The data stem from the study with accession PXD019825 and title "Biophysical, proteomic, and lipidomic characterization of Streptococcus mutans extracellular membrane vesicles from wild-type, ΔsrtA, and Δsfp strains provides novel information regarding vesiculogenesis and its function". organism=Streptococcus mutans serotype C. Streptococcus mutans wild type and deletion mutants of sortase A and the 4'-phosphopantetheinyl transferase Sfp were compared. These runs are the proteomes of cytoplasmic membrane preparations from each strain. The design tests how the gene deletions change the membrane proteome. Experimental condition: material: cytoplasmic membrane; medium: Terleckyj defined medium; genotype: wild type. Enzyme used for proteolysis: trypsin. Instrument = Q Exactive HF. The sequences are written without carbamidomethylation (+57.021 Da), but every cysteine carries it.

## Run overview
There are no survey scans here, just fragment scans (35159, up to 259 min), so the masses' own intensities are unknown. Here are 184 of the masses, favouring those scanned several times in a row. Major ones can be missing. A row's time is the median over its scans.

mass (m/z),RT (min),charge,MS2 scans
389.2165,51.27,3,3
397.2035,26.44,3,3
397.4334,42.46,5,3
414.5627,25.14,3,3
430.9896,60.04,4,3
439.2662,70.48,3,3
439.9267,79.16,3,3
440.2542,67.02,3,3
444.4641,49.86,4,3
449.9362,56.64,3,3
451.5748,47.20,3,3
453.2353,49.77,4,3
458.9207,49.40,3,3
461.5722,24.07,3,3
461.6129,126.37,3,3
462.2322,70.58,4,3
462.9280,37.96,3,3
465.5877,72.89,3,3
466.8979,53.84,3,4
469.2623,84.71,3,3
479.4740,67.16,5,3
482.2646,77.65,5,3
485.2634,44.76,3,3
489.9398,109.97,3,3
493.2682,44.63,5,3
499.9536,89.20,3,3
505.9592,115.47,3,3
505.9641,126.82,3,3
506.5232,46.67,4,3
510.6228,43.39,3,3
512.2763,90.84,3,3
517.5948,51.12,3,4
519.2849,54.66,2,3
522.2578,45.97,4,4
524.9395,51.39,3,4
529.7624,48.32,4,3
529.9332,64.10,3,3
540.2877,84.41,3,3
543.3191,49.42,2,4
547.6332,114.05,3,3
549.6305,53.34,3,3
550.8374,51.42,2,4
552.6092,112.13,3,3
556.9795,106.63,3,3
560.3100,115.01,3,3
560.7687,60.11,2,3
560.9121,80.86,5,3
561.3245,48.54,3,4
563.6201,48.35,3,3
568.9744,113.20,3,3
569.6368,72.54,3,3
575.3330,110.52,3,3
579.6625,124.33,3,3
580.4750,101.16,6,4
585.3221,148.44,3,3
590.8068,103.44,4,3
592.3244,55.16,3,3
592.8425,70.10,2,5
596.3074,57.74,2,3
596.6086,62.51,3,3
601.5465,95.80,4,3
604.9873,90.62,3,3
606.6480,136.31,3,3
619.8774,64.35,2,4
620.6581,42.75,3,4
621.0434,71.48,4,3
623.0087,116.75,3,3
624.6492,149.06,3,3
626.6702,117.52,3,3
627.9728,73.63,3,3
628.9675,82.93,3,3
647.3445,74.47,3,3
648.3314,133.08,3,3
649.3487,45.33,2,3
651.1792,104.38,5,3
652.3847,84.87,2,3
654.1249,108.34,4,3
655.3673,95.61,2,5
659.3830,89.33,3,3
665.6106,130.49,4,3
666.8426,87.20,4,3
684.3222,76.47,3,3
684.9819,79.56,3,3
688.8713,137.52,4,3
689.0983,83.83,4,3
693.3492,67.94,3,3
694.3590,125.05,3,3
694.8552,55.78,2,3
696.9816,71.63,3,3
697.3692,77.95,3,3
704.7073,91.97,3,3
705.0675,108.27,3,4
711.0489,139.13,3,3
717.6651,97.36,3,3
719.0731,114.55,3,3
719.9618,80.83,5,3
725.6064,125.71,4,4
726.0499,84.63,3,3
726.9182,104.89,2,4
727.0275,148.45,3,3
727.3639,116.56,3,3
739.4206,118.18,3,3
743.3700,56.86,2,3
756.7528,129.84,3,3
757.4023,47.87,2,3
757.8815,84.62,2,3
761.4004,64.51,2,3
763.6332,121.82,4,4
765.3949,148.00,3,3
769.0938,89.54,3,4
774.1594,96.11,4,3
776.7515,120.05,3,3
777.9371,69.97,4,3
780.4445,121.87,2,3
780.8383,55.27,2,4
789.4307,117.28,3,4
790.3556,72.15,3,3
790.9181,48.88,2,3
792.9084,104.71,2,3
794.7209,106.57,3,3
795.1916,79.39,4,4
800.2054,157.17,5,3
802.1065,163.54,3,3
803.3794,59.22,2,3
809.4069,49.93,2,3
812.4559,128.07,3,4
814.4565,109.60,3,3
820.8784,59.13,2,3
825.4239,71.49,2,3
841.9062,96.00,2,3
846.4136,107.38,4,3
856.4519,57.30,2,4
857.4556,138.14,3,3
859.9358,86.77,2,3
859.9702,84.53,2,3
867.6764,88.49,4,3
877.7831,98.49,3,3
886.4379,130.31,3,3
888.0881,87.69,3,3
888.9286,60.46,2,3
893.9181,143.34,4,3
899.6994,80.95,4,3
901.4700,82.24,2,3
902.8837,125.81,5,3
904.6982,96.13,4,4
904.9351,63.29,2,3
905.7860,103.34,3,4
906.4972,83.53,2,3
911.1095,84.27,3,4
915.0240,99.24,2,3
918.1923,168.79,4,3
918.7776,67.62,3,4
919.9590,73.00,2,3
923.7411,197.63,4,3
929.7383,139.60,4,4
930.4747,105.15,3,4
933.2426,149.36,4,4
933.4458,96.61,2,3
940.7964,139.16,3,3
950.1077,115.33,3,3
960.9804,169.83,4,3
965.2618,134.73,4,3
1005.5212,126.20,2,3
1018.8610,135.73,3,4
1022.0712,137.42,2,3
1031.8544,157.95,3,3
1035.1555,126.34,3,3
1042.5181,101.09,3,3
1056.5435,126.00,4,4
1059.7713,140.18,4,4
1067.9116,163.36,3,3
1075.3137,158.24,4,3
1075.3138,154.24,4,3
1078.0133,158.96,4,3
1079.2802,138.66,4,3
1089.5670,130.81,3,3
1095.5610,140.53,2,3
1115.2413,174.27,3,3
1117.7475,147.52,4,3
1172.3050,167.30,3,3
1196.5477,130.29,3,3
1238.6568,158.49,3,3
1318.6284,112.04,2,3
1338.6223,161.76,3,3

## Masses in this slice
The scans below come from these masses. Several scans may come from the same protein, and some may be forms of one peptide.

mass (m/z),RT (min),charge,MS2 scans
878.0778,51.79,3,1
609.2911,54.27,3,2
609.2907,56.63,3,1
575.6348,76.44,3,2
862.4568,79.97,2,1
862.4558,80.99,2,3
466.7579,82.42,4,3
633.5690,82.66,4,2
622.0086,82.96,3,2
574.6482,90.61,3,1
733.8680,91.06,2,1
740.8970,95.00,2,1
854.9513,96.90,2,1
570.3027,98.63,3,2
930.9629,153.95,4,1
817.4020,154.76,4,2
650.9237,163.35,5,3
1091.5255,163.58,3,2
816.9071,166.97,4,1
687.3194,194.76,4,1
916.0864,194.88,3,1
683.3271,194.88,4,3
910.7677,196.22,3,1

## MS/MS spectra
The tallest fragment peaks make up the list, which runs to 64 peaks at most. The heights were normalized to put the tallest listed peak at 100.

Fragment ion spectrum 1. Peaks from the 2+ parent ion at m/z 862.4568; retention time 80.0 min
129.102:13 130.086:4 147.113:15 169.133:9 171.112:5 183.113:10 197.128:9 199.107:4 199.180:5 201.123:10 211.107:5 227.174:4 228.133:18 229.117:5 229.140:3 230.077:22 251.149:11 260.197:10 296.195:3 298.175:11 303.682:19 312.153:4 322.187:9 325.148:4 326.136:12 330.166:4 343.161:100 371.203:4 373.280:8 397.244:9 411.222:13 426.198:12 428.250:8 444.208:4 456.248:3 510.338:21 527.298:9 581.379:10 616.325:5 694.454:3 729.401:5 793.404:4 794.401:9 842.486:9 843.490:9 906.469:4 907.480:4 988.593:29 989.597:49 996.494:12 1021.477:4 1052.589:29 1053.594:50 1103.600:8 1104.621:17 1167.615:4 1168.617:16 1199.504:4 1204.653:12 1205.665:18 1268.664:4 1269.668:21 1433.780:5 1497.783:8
Matched peaks: 147.113 y1 +K, 260.197 y2 +L, 373.280 y3 +L, 510.338 y4 +H, 581.379 y5 +A, 694.454 y6 +L, 1052.589 y9 +PNM[Oxidation], 1167.615 y10 +D, 1268.664 y11 +T, 228.133 b2 +IN, 343.161 b3 +D, 456.248 b4 +L, 129.102 y1-H2O, 130.086 y1-NH3, 988.593 y9-CH4SO, 211.107 b2-NH3, 325.148 b3-H2O, 326.136 b3-NH3, 428.250 a4, 312.153 internal DLT-H2O, 322.187 internal LAH, 330.166 internal DLT, 444.208 internal NDLT
Proposed peptide: INDLTDPNM[Oxidation]LAHLLK
Match probability: 99%
From: Glyceraldehyde-3-phosphate dehydrogenase (gapC, Q8DVV3)

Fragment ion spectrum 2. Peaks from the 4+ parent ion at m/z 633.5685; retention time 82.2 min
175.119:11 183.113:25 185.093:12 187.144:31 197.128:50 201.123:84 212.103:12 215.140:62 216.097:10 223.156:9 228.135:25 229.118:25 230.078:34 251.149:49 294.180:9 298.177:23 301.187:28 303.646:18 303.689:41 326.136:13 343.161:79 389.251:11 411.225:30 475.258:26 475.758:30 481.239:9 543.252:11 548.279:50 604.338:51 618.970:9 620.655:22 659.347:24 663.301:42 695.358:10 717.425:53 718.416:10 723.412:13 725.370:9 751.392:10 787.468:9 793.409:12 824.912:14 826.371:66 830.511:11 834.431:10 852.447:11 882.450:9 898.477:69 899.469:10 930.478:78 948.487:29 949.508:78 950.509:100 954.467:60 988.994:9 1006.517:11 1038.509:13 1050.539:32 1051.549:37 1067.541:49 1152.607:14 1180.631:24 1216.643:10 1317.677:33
Against scan 1, the neutral mass is about 807.35 Da heavier. Recurring here: that scan's b2 and b3. Moved by the same mass: scan 1's y1 to 954.467 (y8 here), y2 to 1067.541 (y9 here), y3 to 1180.631 (y10 here), y4 to 1317.677 (y11 here).
Matched peaks: 175.119 y1 +R, 548.279 y5, 663.301 y6 +D, 826.371 y7 +Y, 954.467 y8 +K, 1067.541 y9 +L, 1180.631 y10 +L, 1317.677 y11 +H, 659.347 y11²⁺, 824.912 y14²⁺ +M[Oxidation]LA, 930.478 y16²⁺ +PN, 620.655 y16³⁺, 1038.509 y18²⁺ +TD, 228.135 b2 +IN, 343.161 b3 +D, 1050.539 y9-NH3, 898.477 y16-CH4SO²⁺, 1006.517 y18-CH4SO²⁺, 326.136 b3-NH3, 1051.549 y9-NH3 M+1
Proposed peptide: INDLTDPNM[Oxidation]LAHLLKYDSTQGR
Match probability: 99%
From: Glyceraldehyde-3-phosphate dehydrogenase (gapC, Q8DVV3)
Further peaks fit a co-eluting peptide: ELTPIKEQEIISQLTR [z=3] - 389.251 y3, 604.338 y5, 717.425 y6, 830.511 y7

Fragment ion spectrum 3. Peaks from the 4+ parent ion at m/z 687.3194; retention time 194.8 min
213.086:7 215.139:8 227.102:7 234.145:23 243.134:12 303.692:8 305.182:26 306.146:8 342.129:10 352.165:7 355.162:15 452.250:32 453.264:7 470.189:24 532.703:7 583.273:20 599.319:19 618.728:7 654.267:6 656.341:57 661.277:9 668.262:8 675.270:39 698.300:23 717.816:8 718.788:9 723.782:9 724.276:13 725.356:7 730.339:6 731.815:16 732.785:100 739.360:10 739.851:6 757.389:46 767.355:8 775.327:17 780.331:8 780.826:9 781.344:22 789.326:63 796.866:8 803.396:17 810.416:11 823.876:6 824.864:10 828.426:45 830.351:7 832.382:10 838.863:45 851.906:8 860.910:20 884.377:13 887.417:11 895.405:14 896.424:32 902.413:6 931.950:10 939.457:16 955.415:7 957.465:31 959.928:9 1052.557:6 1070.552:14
Matched peaks: no ion series assigned
Proposed peptide: no confident match

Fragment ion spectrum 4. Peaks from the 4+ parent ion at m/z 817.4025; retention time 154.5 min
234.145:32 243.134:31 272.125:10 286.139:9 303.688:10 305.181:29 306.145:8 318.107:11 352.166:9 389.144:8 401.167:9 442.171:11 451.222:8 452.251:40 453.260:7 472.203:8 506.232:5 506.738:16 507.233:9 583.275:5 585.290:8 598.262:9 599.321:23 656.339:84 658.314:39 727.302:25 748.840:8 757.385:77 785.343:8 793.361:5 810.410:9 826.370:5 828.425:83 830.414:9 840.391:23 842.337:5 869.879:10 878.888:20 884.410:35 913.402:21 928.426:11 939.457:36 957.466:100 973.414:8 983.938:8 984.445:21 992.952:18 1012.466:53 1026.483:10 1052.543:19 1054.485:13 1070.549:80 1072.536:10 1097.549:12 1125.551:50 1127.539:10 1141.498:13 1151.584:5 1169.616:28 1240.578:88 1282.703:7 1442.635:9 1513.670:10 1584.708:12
Matched peaks: 234.145 y2 +SK, 305.181 y3 +A, 452.251 y4 +F, 599.321 y5 +F, 656.339 y6 +G, 757.385 y7 +T, 828.425 y8 +A, 957.466 y9 +E, 1070.549 y10 +L, 1169.616 y11 +V, 1282.703 y12 +I, 658.314 b6, 884.410 b8 +PE, 1012.466 b9 +Q, 506.738 b9²⁺, 1125.551 b10 +I, 1240.578 b11 +D, 878.888 b16²⁺, 928.426 b17²⁺ +V, 992.952 b18²⁺ +E, 810.410 y8-H2O, 939.457 y9-H2O, 1052.543 y10-H2O, 748.840 b13-NH3²⁺, 869.879 b16-H2O²⁺, 983.938 b18-H2O²⁺, 1097.549 a10, 243.134 internal EI, 272.125 internal DGV, 286.139 internal GVE, 306.145 internal TGF, 318.107 internal DW[Oxidation], 352.166 internal GFF, 389.144 internal DW[Oxidation]A, 401.167 internal DGVE, 583.275 internal PEQID, 785.343 internal PEQIDW[Oxidation]
Proposed peptide: VSAERDPEQIDW[Oxidation]AADGVEIVLEATGFFASK
Match probability: 70%
From: Glyceraldehyde-3-phosphate dehydrogenase (gapC, Q8DVV3), if the peptide is right

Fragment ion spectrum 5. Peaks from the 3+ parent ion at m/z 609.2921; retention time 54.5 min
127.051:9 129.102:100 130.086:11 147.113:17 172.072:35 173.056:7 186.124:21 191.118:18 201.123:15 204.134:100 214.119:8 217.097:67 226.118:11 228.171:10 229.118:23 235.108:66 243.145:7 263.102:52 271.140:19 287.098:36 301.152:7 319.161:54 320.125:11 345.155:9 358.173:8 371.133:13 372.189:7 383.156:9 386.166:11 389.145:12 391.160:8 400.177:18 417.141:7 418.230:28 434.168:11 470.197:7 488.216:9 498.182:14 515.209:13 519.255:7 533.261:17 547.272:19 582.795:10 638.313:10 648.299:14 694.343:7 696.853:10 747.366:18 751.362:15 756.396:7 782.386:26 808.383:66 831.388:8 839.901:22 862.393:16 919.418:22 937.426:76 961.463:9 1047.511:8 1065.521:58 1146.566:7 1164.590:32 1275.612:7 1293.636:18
Matched peaks: 147.113 y1 +K, 204.134 y2 +G, 319.161 y3 +N[Deamidated], 418.230 y4 +V, 547.272 y5 +E, 694.343 y6 +F, 751.362 y7 +G, 808.383 y8 +G, 937.426 y9 +E, 1065.521 y10 +K, 533.261 y10²⁺, 1164.590 y11 +V, 582.795 y11²⁺, 1293.636 y12 +E, 696.853 y13²⁺ +V, 782.386 y15²⁺ +GN, 839.901 y16²⁺ +D, 263.102 b2 +FD, 320.125 b3 +G, 434.168 b4 +N, 129.102 y1-H2O, 130.086 y1-NH3, 186.124 y2-H2O, 301.152 y3-H2O, 919.418 y9-H2O, 1047.511 y10-H2O, 1275.612 y12-H2O, 638.313 y12-H2O²⁺, 417.141 b4-NH3, 235.108 a2, 172.072 internal GN, 173.056 internal DG, 201.123 internal VE-CO, 214.119 internal NV, 228.171 internal VK, 229.118 internal VE, 271.140 internal GNV, 287.098 internal DGN, 372.189 internal KEGG, 386.166 internal DGNV, 391.160 internal EGGF
Proposed peptide: FDGNVEVKEGGFEVN[Deamidated]GK
Match probability: 99%
From: Glyceraldehyde-3-phosphate dehydrogenase (gapC, Q8DVV3)

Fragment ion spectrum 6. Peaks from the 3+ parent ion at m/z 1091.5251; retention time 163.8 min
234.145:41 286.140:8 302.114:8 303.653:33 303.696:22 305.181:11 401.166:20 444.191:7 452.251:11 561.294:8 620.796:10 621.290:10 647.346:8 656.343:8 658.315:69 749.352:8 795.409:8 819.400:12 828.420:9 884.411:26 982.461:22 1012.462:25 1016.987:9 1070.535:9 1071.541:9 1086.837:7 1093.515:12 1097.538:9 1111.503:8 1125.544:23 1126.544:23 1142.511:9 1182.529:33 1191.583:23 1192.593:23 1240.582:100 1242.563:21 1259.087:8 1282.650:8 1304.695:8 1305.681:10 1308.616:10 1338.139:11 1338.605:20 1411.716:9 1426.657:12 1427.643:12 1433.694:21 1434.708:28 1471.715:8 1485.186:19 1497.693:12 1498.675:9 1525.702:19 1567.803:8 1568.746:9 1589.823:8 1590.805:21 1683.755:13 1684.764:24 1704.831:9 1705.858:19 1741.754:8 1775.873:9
Matched peaks: 234.145 y2 +SK, 305.181 y3 +A, 452.251 y4 +F, 656.343 y6 +GF, 828.420 y8 +AT, 1191.583 y11 +VLE[Cation:Na], 1304.695 y12 +I, 1589.823 y15 +GVE, 795.409 y15²⁺, 1704.831 y16 +D, 1775.873 y17 +A, 1016.987 y19²⁺ +WA, 658.315 b6, 884.411 b8 +PE, 1012.462 b9 +Q, 1125.544 b10 +I, 1240.582 b11 +D, 620.796 b11²⁺, 1426.657 b12 +W, 1497.693 b13 +A, 749.352 b13²⁺, 1568.746 b14 +A, 1683.755 b15 +D, 1434.708 y26-H2O²⁺, 286.140 internal GVE, 302.114 internal DW, 401.166 internal DGVE, 444.191 internal DWAA, 1126.544 b10 M+1, 1192.593 y11 M+1, 1684.764 b15 M+1
Proposed peptide: VSAERDPEQIDWAADGVEIVLEATGFFASK with a sodium ion in place of a proton (+21.982 Da); the site is not settled
Match probability: 90%
From: Glyceraldehyde-3-phosphate dehydrogenase (gapC, Q8DVV3)

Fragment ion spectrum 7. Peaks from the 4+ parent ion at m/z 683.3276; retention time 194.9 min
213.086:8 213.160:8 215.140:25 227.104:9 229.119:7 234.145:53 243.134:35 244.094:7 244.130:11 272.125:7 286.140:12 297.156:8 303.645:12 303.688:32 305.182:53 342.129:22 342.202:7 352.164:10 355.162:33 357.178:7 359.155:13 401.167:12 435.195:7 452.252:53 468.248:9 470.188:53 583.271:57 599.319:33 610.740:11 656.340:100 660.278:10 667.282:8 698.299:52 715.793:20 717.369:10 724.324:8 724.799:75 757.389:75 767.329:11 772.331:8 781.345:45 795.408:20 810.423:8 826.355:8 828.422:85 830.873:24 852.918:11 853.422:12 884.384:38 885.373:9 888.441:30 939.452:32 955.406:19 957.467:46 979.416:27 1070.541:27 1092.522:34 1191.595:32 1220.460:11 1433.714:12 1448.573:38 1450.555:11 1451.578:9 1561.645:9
Compared with scan 6, the neutral mass is about 542.27 Da lighter. Recurring here: scan 6's y2, y3, y4, y6, y8 and y15²⁺. Moved by the same mass: that scan's b9 to 470.188 (b4 here), b10 to 583.271 (b5 here), b11 to 698.299 (b6 here), b12 to 884.384 (b7 here), b13 to 955.406 (b8 here).
Matched peaks: 234.145 y2 +SK, 305.182 y3 +A, 452.252 y4 +F, 599.319 y5 +F, 656.340 y6 +G, 757.389 y7 +T, 828.422 y8 +A, 957.467 y9 +E, 1070.541 y10 +L, 1433.714 y13 +E[Cation:Na]IV, 717.369 y13²⁺, 795.408 y15²⁺ +GV, 852.918 y16²⁺ +D, 888.441 y17²⁺ +A, 213.086 b2 +DP, 342.129 b3 +E, 470.188 b4 +Q, 583.271 b5 +I, 698.299 b6 +D, 884.384 b7 +W, 955.406 b8 +A, 1448.573 b13, 810.423 y8-H2O, 939.452 y9-H2O, 213.160 internal IV, 215.140 internal LE-CO, 227.104 internal PE, 229.119 internal ID, 243.134 internal LE, 244.094 internal ADG, 272.125 internal DGV, 342.202 internal VLE, 352.164 internal GFF, 355.162 internal PEQ, 357.178 internal QID, 359.155 internal EATG, 468.248 internal PEQI, 853.422 y16²⁺ M+1
Proposed peptide: DPEQIDWAADGVEIVLEATGFFASK plus a sodium ion in place of a proton (+21.982 Da), site not determined
Match probability: 90%
From: Glyceraldehyde-3-phosphate dehydrogenase (gapC, Q8DVV3)

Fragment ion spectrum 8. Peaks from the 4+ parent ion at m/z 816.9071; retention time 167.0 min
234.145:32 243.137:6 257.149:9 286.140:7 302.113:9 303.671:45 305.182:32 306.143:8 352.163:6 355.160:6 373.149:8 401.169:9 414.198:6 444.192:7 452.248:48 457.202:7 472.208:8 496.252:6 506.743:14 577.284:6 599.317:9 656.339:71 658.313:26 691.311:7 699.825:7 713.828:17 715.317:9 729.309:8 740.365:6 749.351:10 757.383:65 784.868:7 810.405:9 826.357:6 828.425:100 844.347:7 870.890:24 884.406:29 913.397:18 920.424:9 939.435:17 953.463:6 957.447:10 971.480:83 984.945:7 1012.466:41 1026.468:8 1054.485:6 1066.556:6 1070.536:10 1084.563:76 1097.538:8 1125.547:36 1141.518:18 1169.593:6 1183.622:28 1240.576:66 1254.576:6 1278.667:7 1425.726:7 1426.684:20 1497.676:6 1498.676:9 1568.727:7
Relative to scan 6, this peptide measures about 7.95 Da lighter. The peaks in common include that scan's b13, b13²⁺, b14, y2, y3, y4, y6 and y8. Moved by the same mass: that scan's y11 to 1183.622.
Matched peaks: 234.145 y2 +SK, 305.182 y3 +A, 452.248 y4 +F, 599.317 y5 +F, 656.339 y6 +G, 757.383 y7 +T, 828.425 y8 +A, 971.480 y9 +E[Methyl], 1084.563 y10 +L, 1183.622 y11 +V, 1070.536 y20²⁺, 658.313 b6, 884.406 b8 +PE, 1012.466 b9 +Q, 506.743 b9²⁺, 1125.547 b10 +I, 1240.576 b11 +D, 713.828 b12²⁺ +W, 1497.676 b13 +A, 749.351 b13²⁺, 1568.727 b14 +A, 784.868 b14²⁺, 870.890 b16²⁺ +DG, 920.424 b17²⁺ +V, 984.945 b18²⁺ +E, 740.365 y7-NH3, 810.405 y8-H2O, 953.463 y9-H2O, 1066.556 y10-H2O, 257.149 internal LE[Methyl], 286.140 internal GVE, 302.113 internal DW, 306.143 internal TGF, 352.163 internal GFF, 355.160 internal PEQ, 373.149 internal DWA, 401.169 internal DGVE, 1498.676 b13 M+1
Proposed peptide: VSAERDPEQIDWAADGVEIVLE[Methyl]ATGFFASK
Match probability: 90%
From: Glyceraldehyde-3-phosphate dehydrogenase (gapC, Q8DVV3)

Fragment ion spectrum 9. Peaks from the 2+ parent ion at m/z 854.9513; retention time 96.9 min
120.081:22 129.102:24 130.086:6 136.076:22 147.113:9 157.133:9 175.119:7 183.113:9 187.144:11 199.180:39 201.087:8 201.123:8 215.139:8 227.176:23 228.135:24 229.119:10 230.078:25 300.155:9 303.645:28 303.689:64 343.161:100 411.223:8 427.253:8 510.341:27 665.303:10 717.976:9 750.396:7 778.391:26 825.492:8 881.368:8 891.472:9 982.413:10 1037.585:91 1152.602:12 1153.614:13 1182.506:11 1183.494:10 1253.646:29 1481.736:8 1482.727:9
Against scan 1, this peptide measures about 15.01 Da lighter. Recurring here: that scan's b2, b3, y1 and y4. Shifted by that mass: that scan's y9 to 1037.585, y10 to 1152.602, y11 to 1253.646.
Matched peaks: 147.113 y1 +K, 510.341 y4 +HLL, 825.492 y7 +MLA, 1037.585 y9 +PN[Deamidated], 1152.602 y10 +D, 1253.646 y11 +T, 228.135 b2 +IN, 343.161 b3 +D, 129.102 y1-H2O, 130.086 y1-NH3, 665.303 internal PN[Deamidated]MLAH, 1153.614 y10 M+1
Proposed peptide: INDLTDPN[Deamidated]MLAHLLK
Match probability: 95%
From: Glyceraldehyde-3-phosphate dehydrogenase (gapC, Q8DVV3)

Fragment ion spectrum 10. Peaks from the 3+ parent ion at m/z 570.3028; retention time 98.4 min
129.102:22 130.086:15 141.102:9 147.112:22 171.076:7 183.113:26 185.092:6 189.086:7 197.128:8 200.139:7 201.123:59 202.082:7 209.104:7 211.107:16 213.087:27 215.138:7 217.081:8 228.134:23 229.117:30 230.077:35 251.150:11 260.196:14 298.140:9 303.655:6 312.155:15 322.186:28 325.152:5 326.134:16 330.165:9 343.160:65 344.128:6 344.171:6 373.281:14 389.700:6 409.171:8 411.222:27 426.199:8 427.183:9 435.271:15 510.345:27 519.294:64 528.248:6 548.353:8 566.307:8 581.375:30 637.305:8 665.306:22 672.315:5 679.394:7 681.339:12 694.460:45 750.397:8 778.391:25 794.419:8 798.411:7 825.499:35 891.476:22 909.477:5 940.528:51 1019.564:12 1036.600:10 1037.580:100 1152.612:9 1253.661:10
The same neutral mass as scan 9, at another charge. The peaks in common include that scan's b2, b3, y1, y4, y7, y9, y10 and y11.
Matched peaks: 147.112 y1 +K, 260.196 y2 +L, 373.281 y3 +L, 510.345 y4 +H, 581.375 y5 +A, 694.460 y6 +L, 825.499 y7 +M, 940.528 y8 +N[Deamidated], 1037.580 y9 +P, 519.294 y9²⁺, 1152.612 y10 +D, 1253.661 y11 +T, 798.411 y14²⁺ +NDL, 228.134 b2 +IN, 343.160 b3 +D, 672.315 b6 +LTD, 129.102 y1-H2O, 130.086 y1-NH3, 211.107 b2-NH3, 325.152 b3-H2O, 326.134 b3-NH3, 200.139 a2, 185.092 internal DP-CO, 189.086 internal TD-CO, 197.128 internal LT-H2O, 201.123 internal DL-CO, 202.082 internal ND-CO, 209.104 internal AH, 213.087 internal DP, 215.138 internal LT, 217.081 internal TD, 229.117 internal DL, 230.077 internal ND, 251.150 internal HL, 312.155 internal DLT-H2O, 322.186 internal LAH, 330.165 internal DLT, 344.128 internal PN[Deamidated]M, 435.271 internal LAHL, 528.248 internal PN[Deamidated]MLA, 665.306 internal PN[Deamidated]MLAH
Proposed peptide: INDLTDPN[Deamidated]MLAHLLK
Match probability: 99%
From: Glyceraldehyde-3-phosphate dehydrogenase (gapC, Q8DVV3)

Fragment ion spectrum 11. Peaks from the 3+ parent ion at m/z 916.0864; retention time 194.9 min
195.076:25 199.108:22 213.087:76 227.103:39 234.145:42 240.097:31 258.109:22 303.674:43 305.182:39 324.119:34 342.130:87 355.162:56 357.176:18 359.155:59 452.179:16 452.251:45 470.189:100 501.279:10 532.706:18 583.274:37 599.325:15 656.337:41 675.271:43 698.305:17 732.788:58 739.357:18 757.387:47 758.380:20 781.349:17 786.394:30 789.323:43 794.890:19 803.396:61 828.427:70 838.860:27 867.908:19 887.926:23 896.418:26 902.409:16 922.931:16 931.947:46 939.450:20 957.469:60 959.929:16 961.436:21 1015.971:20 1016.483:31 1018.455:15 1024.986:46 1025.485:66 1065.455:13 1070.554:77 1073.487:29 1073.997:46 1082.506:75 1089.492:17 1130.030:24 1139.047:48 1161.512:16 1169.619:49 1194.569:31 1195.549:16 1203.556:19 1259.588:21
Relative to scan 7, the neutral mass is about 15.96 Da heavier. Recurring here: that scan's y3, y4, y5, y6, y7, y8, y9 and y10. Moved by the same mass, divided by the ion's charge: that scan's y15²⁺ to 803.396.
Matched peaks: 234.145 y2 +SK, 305.182 y3 +A, 452.251 y4 +F, 599.325 y5 +F, 656.337 y6 +G, 757.387 y7 +T, 828.427 y8 +A, 957.469 y9 +E, 1070.554 y10 +L, 1169.619 y11 +V, 803.396 y15²⁺, 931.947 y18²⁺ +AAD, 1024.986 y19²⁺ +W, 1082.506 y20²⁺ +D, 1139.047 y21²⁺ +I, 213.087 b2 +DP, 342.130 b3 +E, 470.189 b4 +Q, 583.274 b5 +I, 698.305 b6 +D, 939.450 y9-H2O, 794.890 y15-NH3²⁺, 1073.487 y20-H2O²⁺, 1130.030 y21-H2O²⁺, 195.076 b2-H2O, 324.119 b3-H2O, 452.179 b4-H2O, 199.108 internal PE-CO, 227.103 internal PE, 240.097 internal EQ-H2O, 258.109 internal EQ, 355.162 internal PEQ, 357.176 internal QID, 359.155 internal EATG, 1025.485 y19²⁺ M+1, 1073.997 y20-H2O²⁺ M+1
Proposed peptide: DPEQIDWAADGVEIVLEATGFFASK with a calcium ion in place of two protons (+37.947 Da); the site is not settled
Match probability: 90%
From: Glyceraldehyde-3-phosphate dehydrogenase (gapC, Q8DVV3)

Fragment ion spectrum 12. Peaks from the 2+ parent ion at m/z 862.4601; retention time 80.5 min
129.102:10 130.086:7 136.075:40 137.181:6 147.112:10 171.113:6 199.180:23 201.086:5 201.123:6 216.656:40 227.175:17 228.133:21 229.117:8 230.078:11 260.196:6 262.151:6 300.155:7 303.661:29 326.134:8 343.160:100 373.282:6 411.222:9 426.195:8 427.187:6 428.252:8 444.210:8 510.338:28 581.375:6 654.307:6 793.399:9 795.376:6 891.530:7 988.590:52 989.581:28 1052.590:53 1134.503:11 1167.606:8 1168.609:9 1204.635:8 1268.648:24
The same precursor as scan 1. The peaks in common include that scan's b3, y1, y2, y3, y4, y5, y9 and y10.
Matched peaks: 147.112 y1 +K, 260.196 y2 +L, 373.282 y3 +L, 510.338 y4 +H, 581.375 y5 +A, 1052.590 y9, 1167.606 y10 +D, 228.133 b2 +IN, 343.160 b3 +D, 129.102 y1-H2O, 130.086 y1-NH3, 988.590 y9-CH4SO, 326.134 b3-NH3, 654.307 b6-H2O, 199.180 internal LL-CO, 201.123 internal DL-CO, 227.175 internal LL, 229.117 internal DL, 230.078 internal ND, 444.210 internal NDLT, 1168.609 y10 M+1
Proposed peptide: INDLTDPNM[Oxidation]LAHLLK
Match probability: 99%
From: Glyceraldehyde-3-phosphate dehydrogenase (gapC, Q8DVV3)

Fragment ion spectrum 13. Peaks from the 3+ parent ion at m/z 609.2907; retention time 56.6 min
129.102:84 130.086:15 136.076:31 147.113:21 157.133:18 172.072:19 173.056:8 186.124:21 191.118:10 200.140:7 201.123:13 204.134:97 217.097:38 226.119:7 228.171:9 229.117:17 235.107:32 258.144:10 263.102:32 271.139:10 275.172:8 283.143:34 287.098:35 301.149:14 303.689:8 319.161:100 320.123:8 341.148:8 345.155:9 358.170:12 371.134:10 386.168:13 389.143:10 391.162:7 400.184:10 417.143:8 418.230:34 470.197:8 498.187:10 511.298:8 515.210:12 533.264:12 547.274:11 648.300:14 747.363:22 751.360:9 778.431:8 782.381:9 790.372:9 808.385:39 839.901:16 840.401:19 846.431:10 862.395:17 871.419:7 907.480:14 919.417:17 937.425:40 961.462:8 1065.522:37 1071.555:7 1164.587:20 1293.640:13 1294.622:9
The same precursor as scan 5, but 2 min later. The peaks in common include that scan's y8, y9, y10, y10²⁺, y11, y12, y15²⁺ and y16²⁺.
Matched peaks: 147.113 y1 +K, 204.134 y2 +G, 319.161 y3 +N[Deamidated], 418.230 y4 +V, 547.274 y5 +E, 751.360 y7 +GF, 808.385 y8 +G, 937.425 y9 +E, 1065.522 y10 +K, 533.264 y10²⁺, 1164.587 y11 +V, 1293.640 y12 +E, 782.381 y15²⁺ +GNV, 839.901 y16²⁺ +D, 263.102 b2 +FD, 320.123 b3 +G, 129.102 y1-H2O, 130.086 y1-NH3, 186.124 y2-H2O, 301.149 y3-H2O, 790.372 y8-H2O, 919.417 y9-H2O, 417.143 b4-NH3, 235.107 a2, 172.072 internal GN, 173.056 internal DG, 201.123 internal VE-CO, 228.171 internal VK, 229.117 internal VE, 258.144 internal KE, 271.139 internal GNV, 287.098 internal DGN, 386.168 internal DGNV, 391.162 internal EGGF, 400.184 internal GNVE, 840.401 y16²⁺ M+1
Proposed peptide: FDGNVEVKEGGFEVN[Deamidated]GK
Match probability: 99%
From: Glyceraldehyde-3-phosphate dehydrogenase (gapC, Q8DVV3)

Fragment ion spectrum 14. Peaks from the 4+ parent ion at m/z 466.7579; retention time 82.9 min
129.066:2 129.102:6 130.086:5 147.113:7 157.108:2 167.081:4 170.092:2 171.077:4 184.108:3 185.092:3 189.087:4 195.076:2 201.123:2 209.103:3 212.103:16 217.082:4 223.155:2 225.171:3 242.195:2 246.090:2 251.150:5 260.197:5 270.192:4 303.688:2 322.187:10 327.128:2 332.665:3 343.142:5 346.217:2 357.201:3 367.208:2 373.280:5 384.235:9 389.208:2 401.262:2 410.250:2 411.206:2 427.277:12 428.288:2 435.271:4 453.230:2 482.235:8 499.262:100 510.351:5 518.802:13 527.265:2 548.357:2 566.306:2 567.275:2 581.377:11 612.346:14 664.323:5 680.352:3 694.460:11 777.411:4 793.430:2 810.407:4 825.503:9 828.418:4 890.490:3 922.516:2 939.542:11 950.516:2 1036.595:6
Against scan 12, the neutral mass is about 140.10 Da heavier. Shared peaks include that scan's y1, y2, y3 and y5.
Matched peaks: 147.113 y1 +K, 260.197 y2 +L, 373.280 y3 +L, 581.377 y5 +AH, 694.460 y6 +L, 825.503 y7 +M, 939.542 y8 +N, 1036.595 y9 +P, 518.802 y9²⁺, 270.192 b2 +RI, 384.235 b3 +N, 499.262 b4 +D, 612.346 b5 +L, 357.201 b6²⁺ +T, 828.418 b7 +D, 129.102 y1-H2O, 130.086 y1-NH3, 922.516 y8-NH3, 367.208 b3-NH3, 184.108 b3-NH3²⁺, 482.235 b4-NH3, 810.407 b7-H2O, 242.195 a2, 189.087 internal TD-CO, 209.103 internal AH, 212.103 internal PN, 217.082 internal TD, 223.155 internal HL-CO, 246.090 internal NM, 251.150 internal HL, 322.187 internal LAH, 327.128 internal DPN, 343.142 internal PNM, 435.271 internal LAHL, 453.230 internal MLAH, 527.265 internal PNMLA, 664.323 internal PNMLAH
Proposed peptide: RINDLTDPNMLAHLLK
Match probability: 99%
From: Glyceraldehyde-3-phosphate dehydrogenase (gapC, Q8DVV3)

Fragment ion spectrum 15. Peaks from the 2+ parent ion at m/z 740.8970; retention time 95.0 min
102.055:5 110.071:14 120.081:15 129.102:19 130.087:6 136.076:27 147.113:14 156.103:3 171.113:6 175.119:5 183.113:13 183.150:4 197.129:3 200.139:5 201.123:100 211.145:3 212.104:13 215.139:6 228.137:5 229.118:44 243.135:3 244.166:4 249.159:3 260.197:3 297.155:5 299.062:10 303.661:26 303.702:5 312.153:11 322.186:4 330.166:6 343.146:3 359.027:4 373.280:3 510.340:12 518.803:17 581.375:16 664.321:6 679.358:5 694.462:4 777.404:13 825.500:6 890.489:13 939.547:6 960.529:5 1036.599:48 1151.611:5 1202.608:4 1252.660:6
Against scan 14, the neutral mass is about 383.22 Da lighter. The peaks in common include scan 14's y2, y3, y5, y6, y7, y8, y9 and y9²⁺. Moved by the same mass: that scan's b5 to 229.118 (b2 here).
Matched peaks: 147.113 y1 +K, 260.197 y2 +L, 373.280 y3 +L, 510.340 y4 +H, 581.375 y5 +A, 694.462 y6 +L, 825.500 y7 +M, 939.547 y8 +N, 1036.599 y9 +P, 518.803 y9²⁺, 1151.611 y10 +D, 1252.660 y11 +T, 229.118 b2 +DL, 330.166 b3 +T, 129.102 y1-H2O, 130.087 y1-NH3, 312.153 b3-H2O, 201.123 a2, 197.129 internal LT-H2O, 212.104 internal PN, 215.139 internal LT, 322.186 internal LAH, 343.146 internal PNM, 664.321 internal PNMLAH, 110.071 immonium H
Proposed peptide: DLTDPNMLAHLLK
Match probability: 99%
From: Glyceraldehyde-3-phosphate dehydrogenase (gapC, Q8DVV3)

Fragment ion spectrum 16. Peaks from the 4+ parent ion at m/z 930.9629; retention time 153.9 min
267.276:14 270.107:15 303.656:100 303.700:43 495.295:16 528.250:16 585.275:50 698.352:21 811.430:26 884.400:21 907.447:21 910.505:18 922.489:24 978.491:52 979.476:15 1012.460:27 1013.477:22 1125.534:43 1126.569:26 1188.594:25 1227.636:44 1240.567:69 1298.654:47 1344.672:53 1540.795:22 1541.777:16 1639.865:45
Compared with scan 6, the neutral mass is about 448.27 Da heavier. Shared peaks include that scan's b8, b9, b10 and b11. Moved by the same mass: scan 6's y11 to 1639.865 (y16 here).
Matched peaks: 922.489 y9, 1126.569 y11 +GF, 1227.636 y12 +T, 1298.654 y13 +A, 1540.795 y15 +LE, 1639.865 y16 +V, 884.400 b8, 1012.460 b9 +Q, 1125.534 b10 +I, 1240.567 b11 +D, 811.430 y16-H2O²⁺
Proposed peptide: VSAERDPEQIDWAADGVEIVLEATGFFASKAAAEK
Match probability: 90%
From: Glyceraldehyde-3-phosphate dehydrogenase (gapC, Q8DVV3)

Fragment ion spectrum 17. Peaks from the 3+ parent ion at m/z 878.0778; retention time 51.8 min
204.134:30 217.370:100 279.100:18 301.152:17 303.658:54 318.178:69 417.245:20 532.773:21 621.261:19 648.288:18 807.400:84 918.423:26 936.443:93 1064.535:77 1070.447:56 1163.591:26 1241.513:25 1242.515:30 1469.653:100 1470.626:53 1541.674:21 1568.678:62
Matched peaks: 204.134 y2 +GK, 318.178 y3 +N, 417.245 y4 +V, 807.400 y8, 936.443 y9 +E, 1064.535 y10 +K, 532.773 y10²⁺, 1163.591 y11 +V, 279.100 b2 +YD, 1070.447 b9, 1241.513 b11 +GN, 621.261 b11²⁺, 1568.678 b14 +VEV, 301.152 y3-NH3, 918.423 y9-H2O, 1242.515 b11 M+1
Proposed peptide: YDSTQGRFDGNVEVKEGGFEVNGK
Match probability: 90%
From: Glyceraldehyde-3-phosphate dehydrogenase (gapC, Q8DVV3)

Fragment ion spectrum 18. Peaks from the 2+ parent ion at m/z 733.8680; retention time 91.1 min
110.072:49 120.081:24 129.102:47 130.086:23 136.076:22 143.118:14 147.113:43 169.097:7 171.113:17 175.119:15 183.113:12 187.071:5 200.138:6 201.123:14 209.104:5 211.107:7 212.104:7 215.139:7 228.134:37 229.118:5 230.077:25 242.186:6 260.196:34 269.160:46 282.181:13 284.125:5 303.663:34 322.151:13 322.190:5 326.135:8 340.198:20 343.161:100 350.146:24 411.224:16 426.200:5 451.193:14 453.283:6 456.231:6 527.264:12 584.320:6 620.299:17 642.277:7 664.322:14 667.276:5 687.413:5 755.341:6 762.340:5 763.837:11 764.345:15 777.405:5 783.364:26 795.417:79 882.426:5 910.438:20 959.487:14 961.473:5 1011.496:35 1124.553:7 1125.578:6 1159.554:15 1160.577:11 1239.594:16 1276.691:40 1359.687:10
Against scan 10, the neutral mass is about 242.17 Da lighter. The peaks in common include scan 10's b2 and b3. Shifted by that mass: that scan's y9 to 795.417 (y7 here), y10 to 910.438 (y8 here), y11 to 1011.496 (y9 here).
Matched peaks: 269.160 y2 +HL, 340.198 y3 +A, 453.283 y4 +L, 584.320 y5 +M, 795.417 y7 +PN, 910.438 y8 +D, 1011.496 y9 +T, 1239.594 y11 +DL, 620.299 y11²⁺, 228.134 b2 +IN, 343.161 b3 +D, 322.190 y3-H2O, 211.107 b2-NH3, 326.135 b3-NH3, 200.138 a2, 527.264 internal PNMLA, 664.322 internal PNMLAH, 110.072 immonium H
Proposed peptide: INDLTDPNMLAHL
Match probability: 99%
From: Glyceraldehyde-3-phosphate dehydrogenase (gapC, Q8DVV3)

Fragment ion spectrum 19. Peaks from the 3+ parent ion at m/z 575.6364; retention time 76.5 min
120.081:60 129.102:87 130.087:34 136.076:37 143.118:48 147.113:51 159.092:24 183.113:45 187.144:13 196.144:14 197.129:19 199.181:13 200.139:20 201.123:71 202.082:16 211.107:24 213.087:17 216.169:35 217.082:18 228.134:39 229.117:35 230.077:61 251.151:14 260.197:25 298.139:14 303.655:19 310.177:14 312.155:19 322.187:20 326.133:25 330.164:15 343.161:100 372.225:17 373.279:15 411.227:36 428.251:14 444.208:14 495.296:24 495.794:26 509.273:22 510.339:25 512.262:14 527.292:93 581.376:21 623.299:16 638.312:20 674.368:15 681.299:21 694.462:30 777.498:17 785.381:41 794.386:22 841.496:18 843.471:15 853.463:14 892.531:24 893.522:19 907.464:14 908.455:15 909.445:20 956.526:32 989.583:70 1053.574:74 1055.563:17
Compared with scan 12, this peptide measures about 0.98 Da heavier. Recurring here: that scan's b2, b3, y1, y2, y3, y4 and y5. Shifted by that mass: that scan's y9 to 1053.574.
Matched peaks: 147.113 y1 +K, 260.197 y2 +L, 373.279 y3 +L, 187.144 y3²⁺, 510.339 y4 +H, 581.376 y5 +A, 694.462 y6 +L, 841.496 y7 +M[Oxidation], 956.526 y8 +N[Deamidated], 1053.574 y9 +P, 527.292 y9²⁺, 228.134 b2 +IN, 343.161 b3 +D, 129.102 y1-H2O, 130.087 y1-NH3, 777.498 y7-CH4SO, 989.583 y9-CH4SO, 495.296 y9-CH4SO²⁺, 211.107 b2-NH3, 326.133 b3-NH3, 200.139 a2, 312.155 internal DLT-H2O, 322.187 internal LAH, 330.164 internal DLT, 444.208 internal NDLT, 681.299 internal PN[Deamidated]M[Oxidation]LAH, 495.794 y9-CH4SO²⁺ M+1
Proposed peptide: INDLTDPN[Deamidated]M[Oxidation]LAHLLK
Match probability: 99%
From: Glyceraldehyde-3-phosphate dehydrogenase (gapC, Q8DVV3)

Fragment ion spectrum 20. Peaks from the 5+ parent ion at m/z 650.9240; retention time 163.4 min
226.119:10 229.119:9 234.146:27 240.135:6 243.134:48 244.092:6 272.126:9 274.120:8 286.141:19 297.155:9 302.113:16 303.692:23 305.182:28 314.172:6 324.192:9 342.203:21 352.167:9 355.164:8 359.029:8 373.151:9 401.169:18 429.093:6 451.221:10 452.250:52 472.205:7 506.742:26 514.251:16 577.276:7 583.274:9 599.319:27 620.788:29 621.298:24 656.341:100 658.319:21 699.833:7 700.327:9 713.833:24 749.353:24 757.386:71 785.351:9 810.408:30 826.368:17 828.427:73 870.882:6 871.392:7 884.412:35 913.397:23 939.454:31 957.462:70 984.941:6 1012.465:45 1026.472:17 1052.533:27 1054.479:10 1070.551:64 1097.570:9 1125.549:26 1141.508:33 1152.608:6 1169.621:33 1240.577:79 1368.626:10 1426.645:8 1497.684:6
Against scan 8, the neutral mass is about 14.02 Da lighter. Recurring here: that scan's b18²⁺, y2, y3, y4, y5, y6, y7 and y8. Shifted by that mass: scan 8's y9 to 957.462, y10 to 1070.551, y11 to 1169.621.
Matched peaks: 234.146 y2 +SK, 305.182 y3 +A, 452.250 y4 +F, 599.319 y5 +F, 656.341 y6 +G, 757.386 y7 +T, 828.427 y8 +A, 957.462 y9 +E, 1070.551 y10 +L, 1169.621 y11 +V, 658.319 b6, 884.412 b8 +PE, 1012.465 b9 +Q, 506.742 b9²⁺, 1125.549 b10 +I, 1240.577 b11 +D, 620.788 b11²⁺, 1426.645 b12 +W, 713.833 b12²⁺, 1497.684 b13 +A, 749.353 b13²⁺, 870.882 b16²⁺ +ADG, 984.941 b18²⁺ +VE, 810.408 y8-H2O, 939.454 y9-H2O, 1052.533 y10-H2O, 1152.608 y11-NH3, 240.135 b3-H2O, 229.119 internal ID, 243.134 internal EI, 244.092 internal ADG, 272.126 internal DGV, 274.120 internal DW-CO, 286.141 internal GVE, 302.113 internal DW, 314.172 internal LEA, 324.192 internal VEI-H2O, 342.203 internal VEI, 352.167 internal GFF, 355.164 internal PEQ, 373.151 internal DWA, 401.169 internal DGVE, 583.274 internal PEQID
Proposed peptide: VSAERDPEQIDWAADGVEIVLEATGFFASK
Match probability: 99%
From: Glyceraldehyde-3-phosphate dehydrogenase (gapC, Q8DVV3)

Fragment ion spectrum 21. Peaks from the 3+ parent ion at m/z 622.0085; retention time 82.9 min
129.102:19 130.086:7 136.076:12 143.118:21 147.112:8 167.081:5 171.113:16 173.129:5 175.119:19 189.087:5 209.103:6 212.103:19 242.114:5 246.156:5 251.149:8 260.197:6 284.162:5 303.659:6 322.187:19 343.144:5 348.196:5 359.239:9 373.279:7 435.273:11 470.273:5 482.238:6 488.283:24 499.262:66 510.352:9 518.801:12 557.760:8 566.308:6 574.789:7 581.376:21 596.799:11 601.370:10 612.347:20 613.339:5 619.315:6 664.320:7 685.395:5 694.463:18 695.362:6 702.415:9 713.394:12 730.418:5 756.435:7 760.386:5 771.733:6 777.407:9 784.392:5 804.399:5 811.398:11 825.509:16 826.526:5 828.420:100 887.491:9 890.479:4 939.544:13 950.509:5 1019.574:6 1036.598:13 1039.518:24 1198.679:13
The same neutral mass as scan 14, at another charge and at about the same time. Recurring here: that scan's y2, y3, y5, y6, y7, y8, y9 and y9²⁺.
Matched peaks: 147.112 y1 +K, 260.197 y2 +L, 373.279 y3 +L, 581.376 y5 +AH, 694.463 y6 +L, 825.509 y7 +M, 939.544 y8 +N, 470.273 y8²⁺, 1036.598 y9 +P, 518.801 y9²⁺, 499.262 b4, 612.347 b5 +L, 713.394 b6 +T, 828.420 b7 +D, 1039.518 b9 +PN, 129.102 y1-H2O, 130.086 y1-NH3, 1019.574 y9-NH3, 482.238 b4-NH3, 348.196 b6-H2O²⁺, 811.398 b7-NH3, 685.395 a6, 209.103 internal AH, 212.103 internal PN, 251.149 internal HL, 322.187 internal LAH, 343.144 internal PNM, 435.273 internal LAHL, 664.320 internal PNMLAH
Proposed peptide: RINDLTDPNMLAHLLK
Match probability: 99%
From: Glyceraldehyde-3-phosphate dehydrogenase (gapC, Q8DVV3)

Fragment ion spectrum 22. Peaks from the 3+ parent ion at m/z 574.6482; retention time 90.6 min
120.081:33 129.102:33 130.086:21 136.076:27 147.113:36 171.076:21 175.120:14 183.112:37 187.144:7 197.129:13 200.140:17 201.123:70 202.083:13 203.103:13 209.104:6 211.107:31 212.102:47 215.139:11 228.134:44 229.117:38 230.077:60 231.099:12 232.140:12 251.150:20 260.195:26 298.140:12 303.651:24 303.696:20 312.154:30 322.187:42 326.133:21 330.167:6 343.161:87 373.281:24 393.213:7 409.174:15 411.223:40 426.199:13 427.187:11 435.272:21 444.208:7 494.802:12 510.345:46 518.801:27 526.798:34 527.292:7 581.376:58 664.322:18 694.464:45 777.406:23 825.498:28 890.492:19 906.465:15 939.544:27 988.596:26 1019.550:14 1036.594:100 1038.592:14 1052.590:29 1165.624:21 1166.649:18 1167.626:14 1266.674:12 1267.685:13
Matched peaks: no ion series assigned
Proposed peptide: unassigned

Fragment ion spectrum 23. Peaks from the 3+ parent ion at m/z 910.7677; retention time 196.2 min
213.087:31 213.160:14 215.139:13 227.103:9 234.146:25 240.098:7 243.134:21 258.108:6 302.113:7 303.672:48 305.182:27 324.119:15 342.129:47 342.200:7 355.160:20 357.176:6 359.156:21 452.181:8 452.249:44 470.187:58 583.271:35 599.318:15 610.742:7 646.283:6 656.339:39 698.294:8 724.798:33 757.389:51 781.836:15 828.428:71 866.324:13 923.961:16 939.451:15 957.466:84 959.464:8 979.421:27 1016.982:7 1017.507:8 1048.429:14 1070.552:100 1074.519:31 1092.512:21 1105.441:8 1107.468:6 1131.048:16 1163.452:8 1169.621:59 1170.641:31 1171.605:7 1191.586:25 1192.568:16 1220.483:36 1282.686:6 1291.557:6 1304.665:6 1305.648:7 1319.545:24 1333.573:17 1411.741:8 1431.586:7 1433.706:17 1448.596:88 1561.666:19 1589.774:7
The same neutral mass as scan 7, at another charge. A modification may sit on another residue here, which would move the fragments between the two sites. The peaks in common include scan 7's y3, y4, y5, y6, y7, y8, y9 and y10.
Matched peaks: 234.146 y2 +SK, 305.182 y3 +A, 452.249 y4 +F, 599.318 y5 +F, 656.339 y6 +G, 757.389 y7 +T, 828.428 y8 +A, 957.466 y9 +E, 1070.552 y10 +L, 1169.621 y11 +V, 1282.686 y12 +I, 1411.741 y13 +E, 923.961 y18²⁺, 1074.519 y20²⁺ +DW, 1131.048 y21²⁺ +I, 213.087 b2 +DP, 342.129 b3 +E, 470.187 b4 +Q, 583.271 b5 +I, 698.294 b6 +D, 1163.452 b10, 1220.483 b11 +G, 1319.545 b12 +V, 1448.596 b13 +E, 1561.666 b14 +I, 939.451 y9-H2O, 324.119 b3-H2O, 452.181 b4-H2O, 1291.557 a12, 213.160 internal IV, 215.139 internal EI-CO, 227.103 internal PE, 240.098 internal EQ-H2O, 243.134 internal EI, 258.108 internal EQ, 302.113 internal DW, 342.200 internal VEI, 355.160 internal PEQ, 357.176 internal QID, 359.156 internal EATG
Proposed peptide: DPEQIDWAADGVEIVLEATGFFASK + a sodium ion in place of a proton (+21.982 Da) (site open)
Match probability: 90%
From: Glyceraldehyde-3-phosphate dehydrogenase (gapC, Q8DVV3)

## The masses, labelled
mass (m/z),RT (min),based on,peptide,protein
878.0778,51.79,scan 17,YDSTQGRFDGNVEVKEGGFEVNGK,gapC
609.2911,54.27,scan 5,FDGNVEVKEGGFEVN[Deamidated]GK,gapC
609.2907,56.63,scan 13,FDGNVEVKEGGFEVN[Deamidated]GK,gapC
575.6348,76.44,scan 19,INDLTDPN[Deamidated]M[Oxidation]LAHLLK,gapC
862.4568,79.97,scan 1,INDLTDPNM[Oxidation]LAHLLK,gapC
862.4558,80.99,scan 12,INDLTDPNM[Oxidation]LAHLLK,gapC
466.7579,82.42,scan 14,RINDLTDPNMLAHLLK,gapC
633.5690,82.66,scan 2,INDLTDPNM[Oxidation]LAHLLKYDSTQGR,gapC
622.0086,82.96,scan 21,RINDLTDPNMLAHLLK,gapC
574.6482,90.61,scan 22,unassigned,-
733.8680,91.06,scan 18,INDLTDPNMLAHL,gapC
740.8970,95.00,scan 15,DLTDPNMLAHLLK,gapC
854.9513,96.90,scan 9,INDLTDPN[Deamidated]MLAHLLK,gapC
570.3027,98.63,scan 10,INDLTDPN[Deamidated]MLAHLLK,gapC
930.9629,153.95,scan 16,VSAERDPEQIDWAADGVEIVLEATGFFASKAAAEK,gapC
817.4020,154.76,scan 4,VSAERDPEQIDW[Oxidation]AADGVEIVLEATGFFASK (uncertain),"gapC, if the peptide is right"
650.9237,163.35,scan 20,VSAERDPEQIDWAADGVEIVLEATGFFASK,gapC
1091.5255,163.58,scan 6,VSAERDPEQIDWAADGVEIVLEATGFFASK with a sodium ion in place of a proton (+21.982 Da); the site is not settled,gapC
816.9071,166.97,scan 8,VSAERDPEQIDWAADGVEIVLE[Methyl]ATGFFASK,gapC
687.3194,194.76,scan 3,unassigned,-
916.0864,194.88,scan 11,"DPEQIDWAADGVEIVLEATGFFASK plus a calcium ion in place of two protons (+37.947 Da), site not determined",gapC
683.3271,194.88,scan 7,DPEQIDWAADGVEIVLEATGFFASK with a sodium ion in place of a proton (+21.982 Da) (unlocalised),gapC
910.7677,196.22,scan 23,"DPEQIDWAADGVEIVLEATGFFASK plus a sodium ion in place of a proton (+21.982 Da), site not determined",gapC

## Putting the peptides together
- Scans 1, 2, 5, 6, 7, 8, 9, 10, 11, 12, 13, 14, 15, 16, 17, 18, 19, 20, 21 and 23: 10 peptides of Glyceraldehyde-3-phosphate dehydrogenase (gapC, Q8DVV3). These scans cover residues 31-70 and 74-108 of its 337 residues. Scan 4 may belong here too.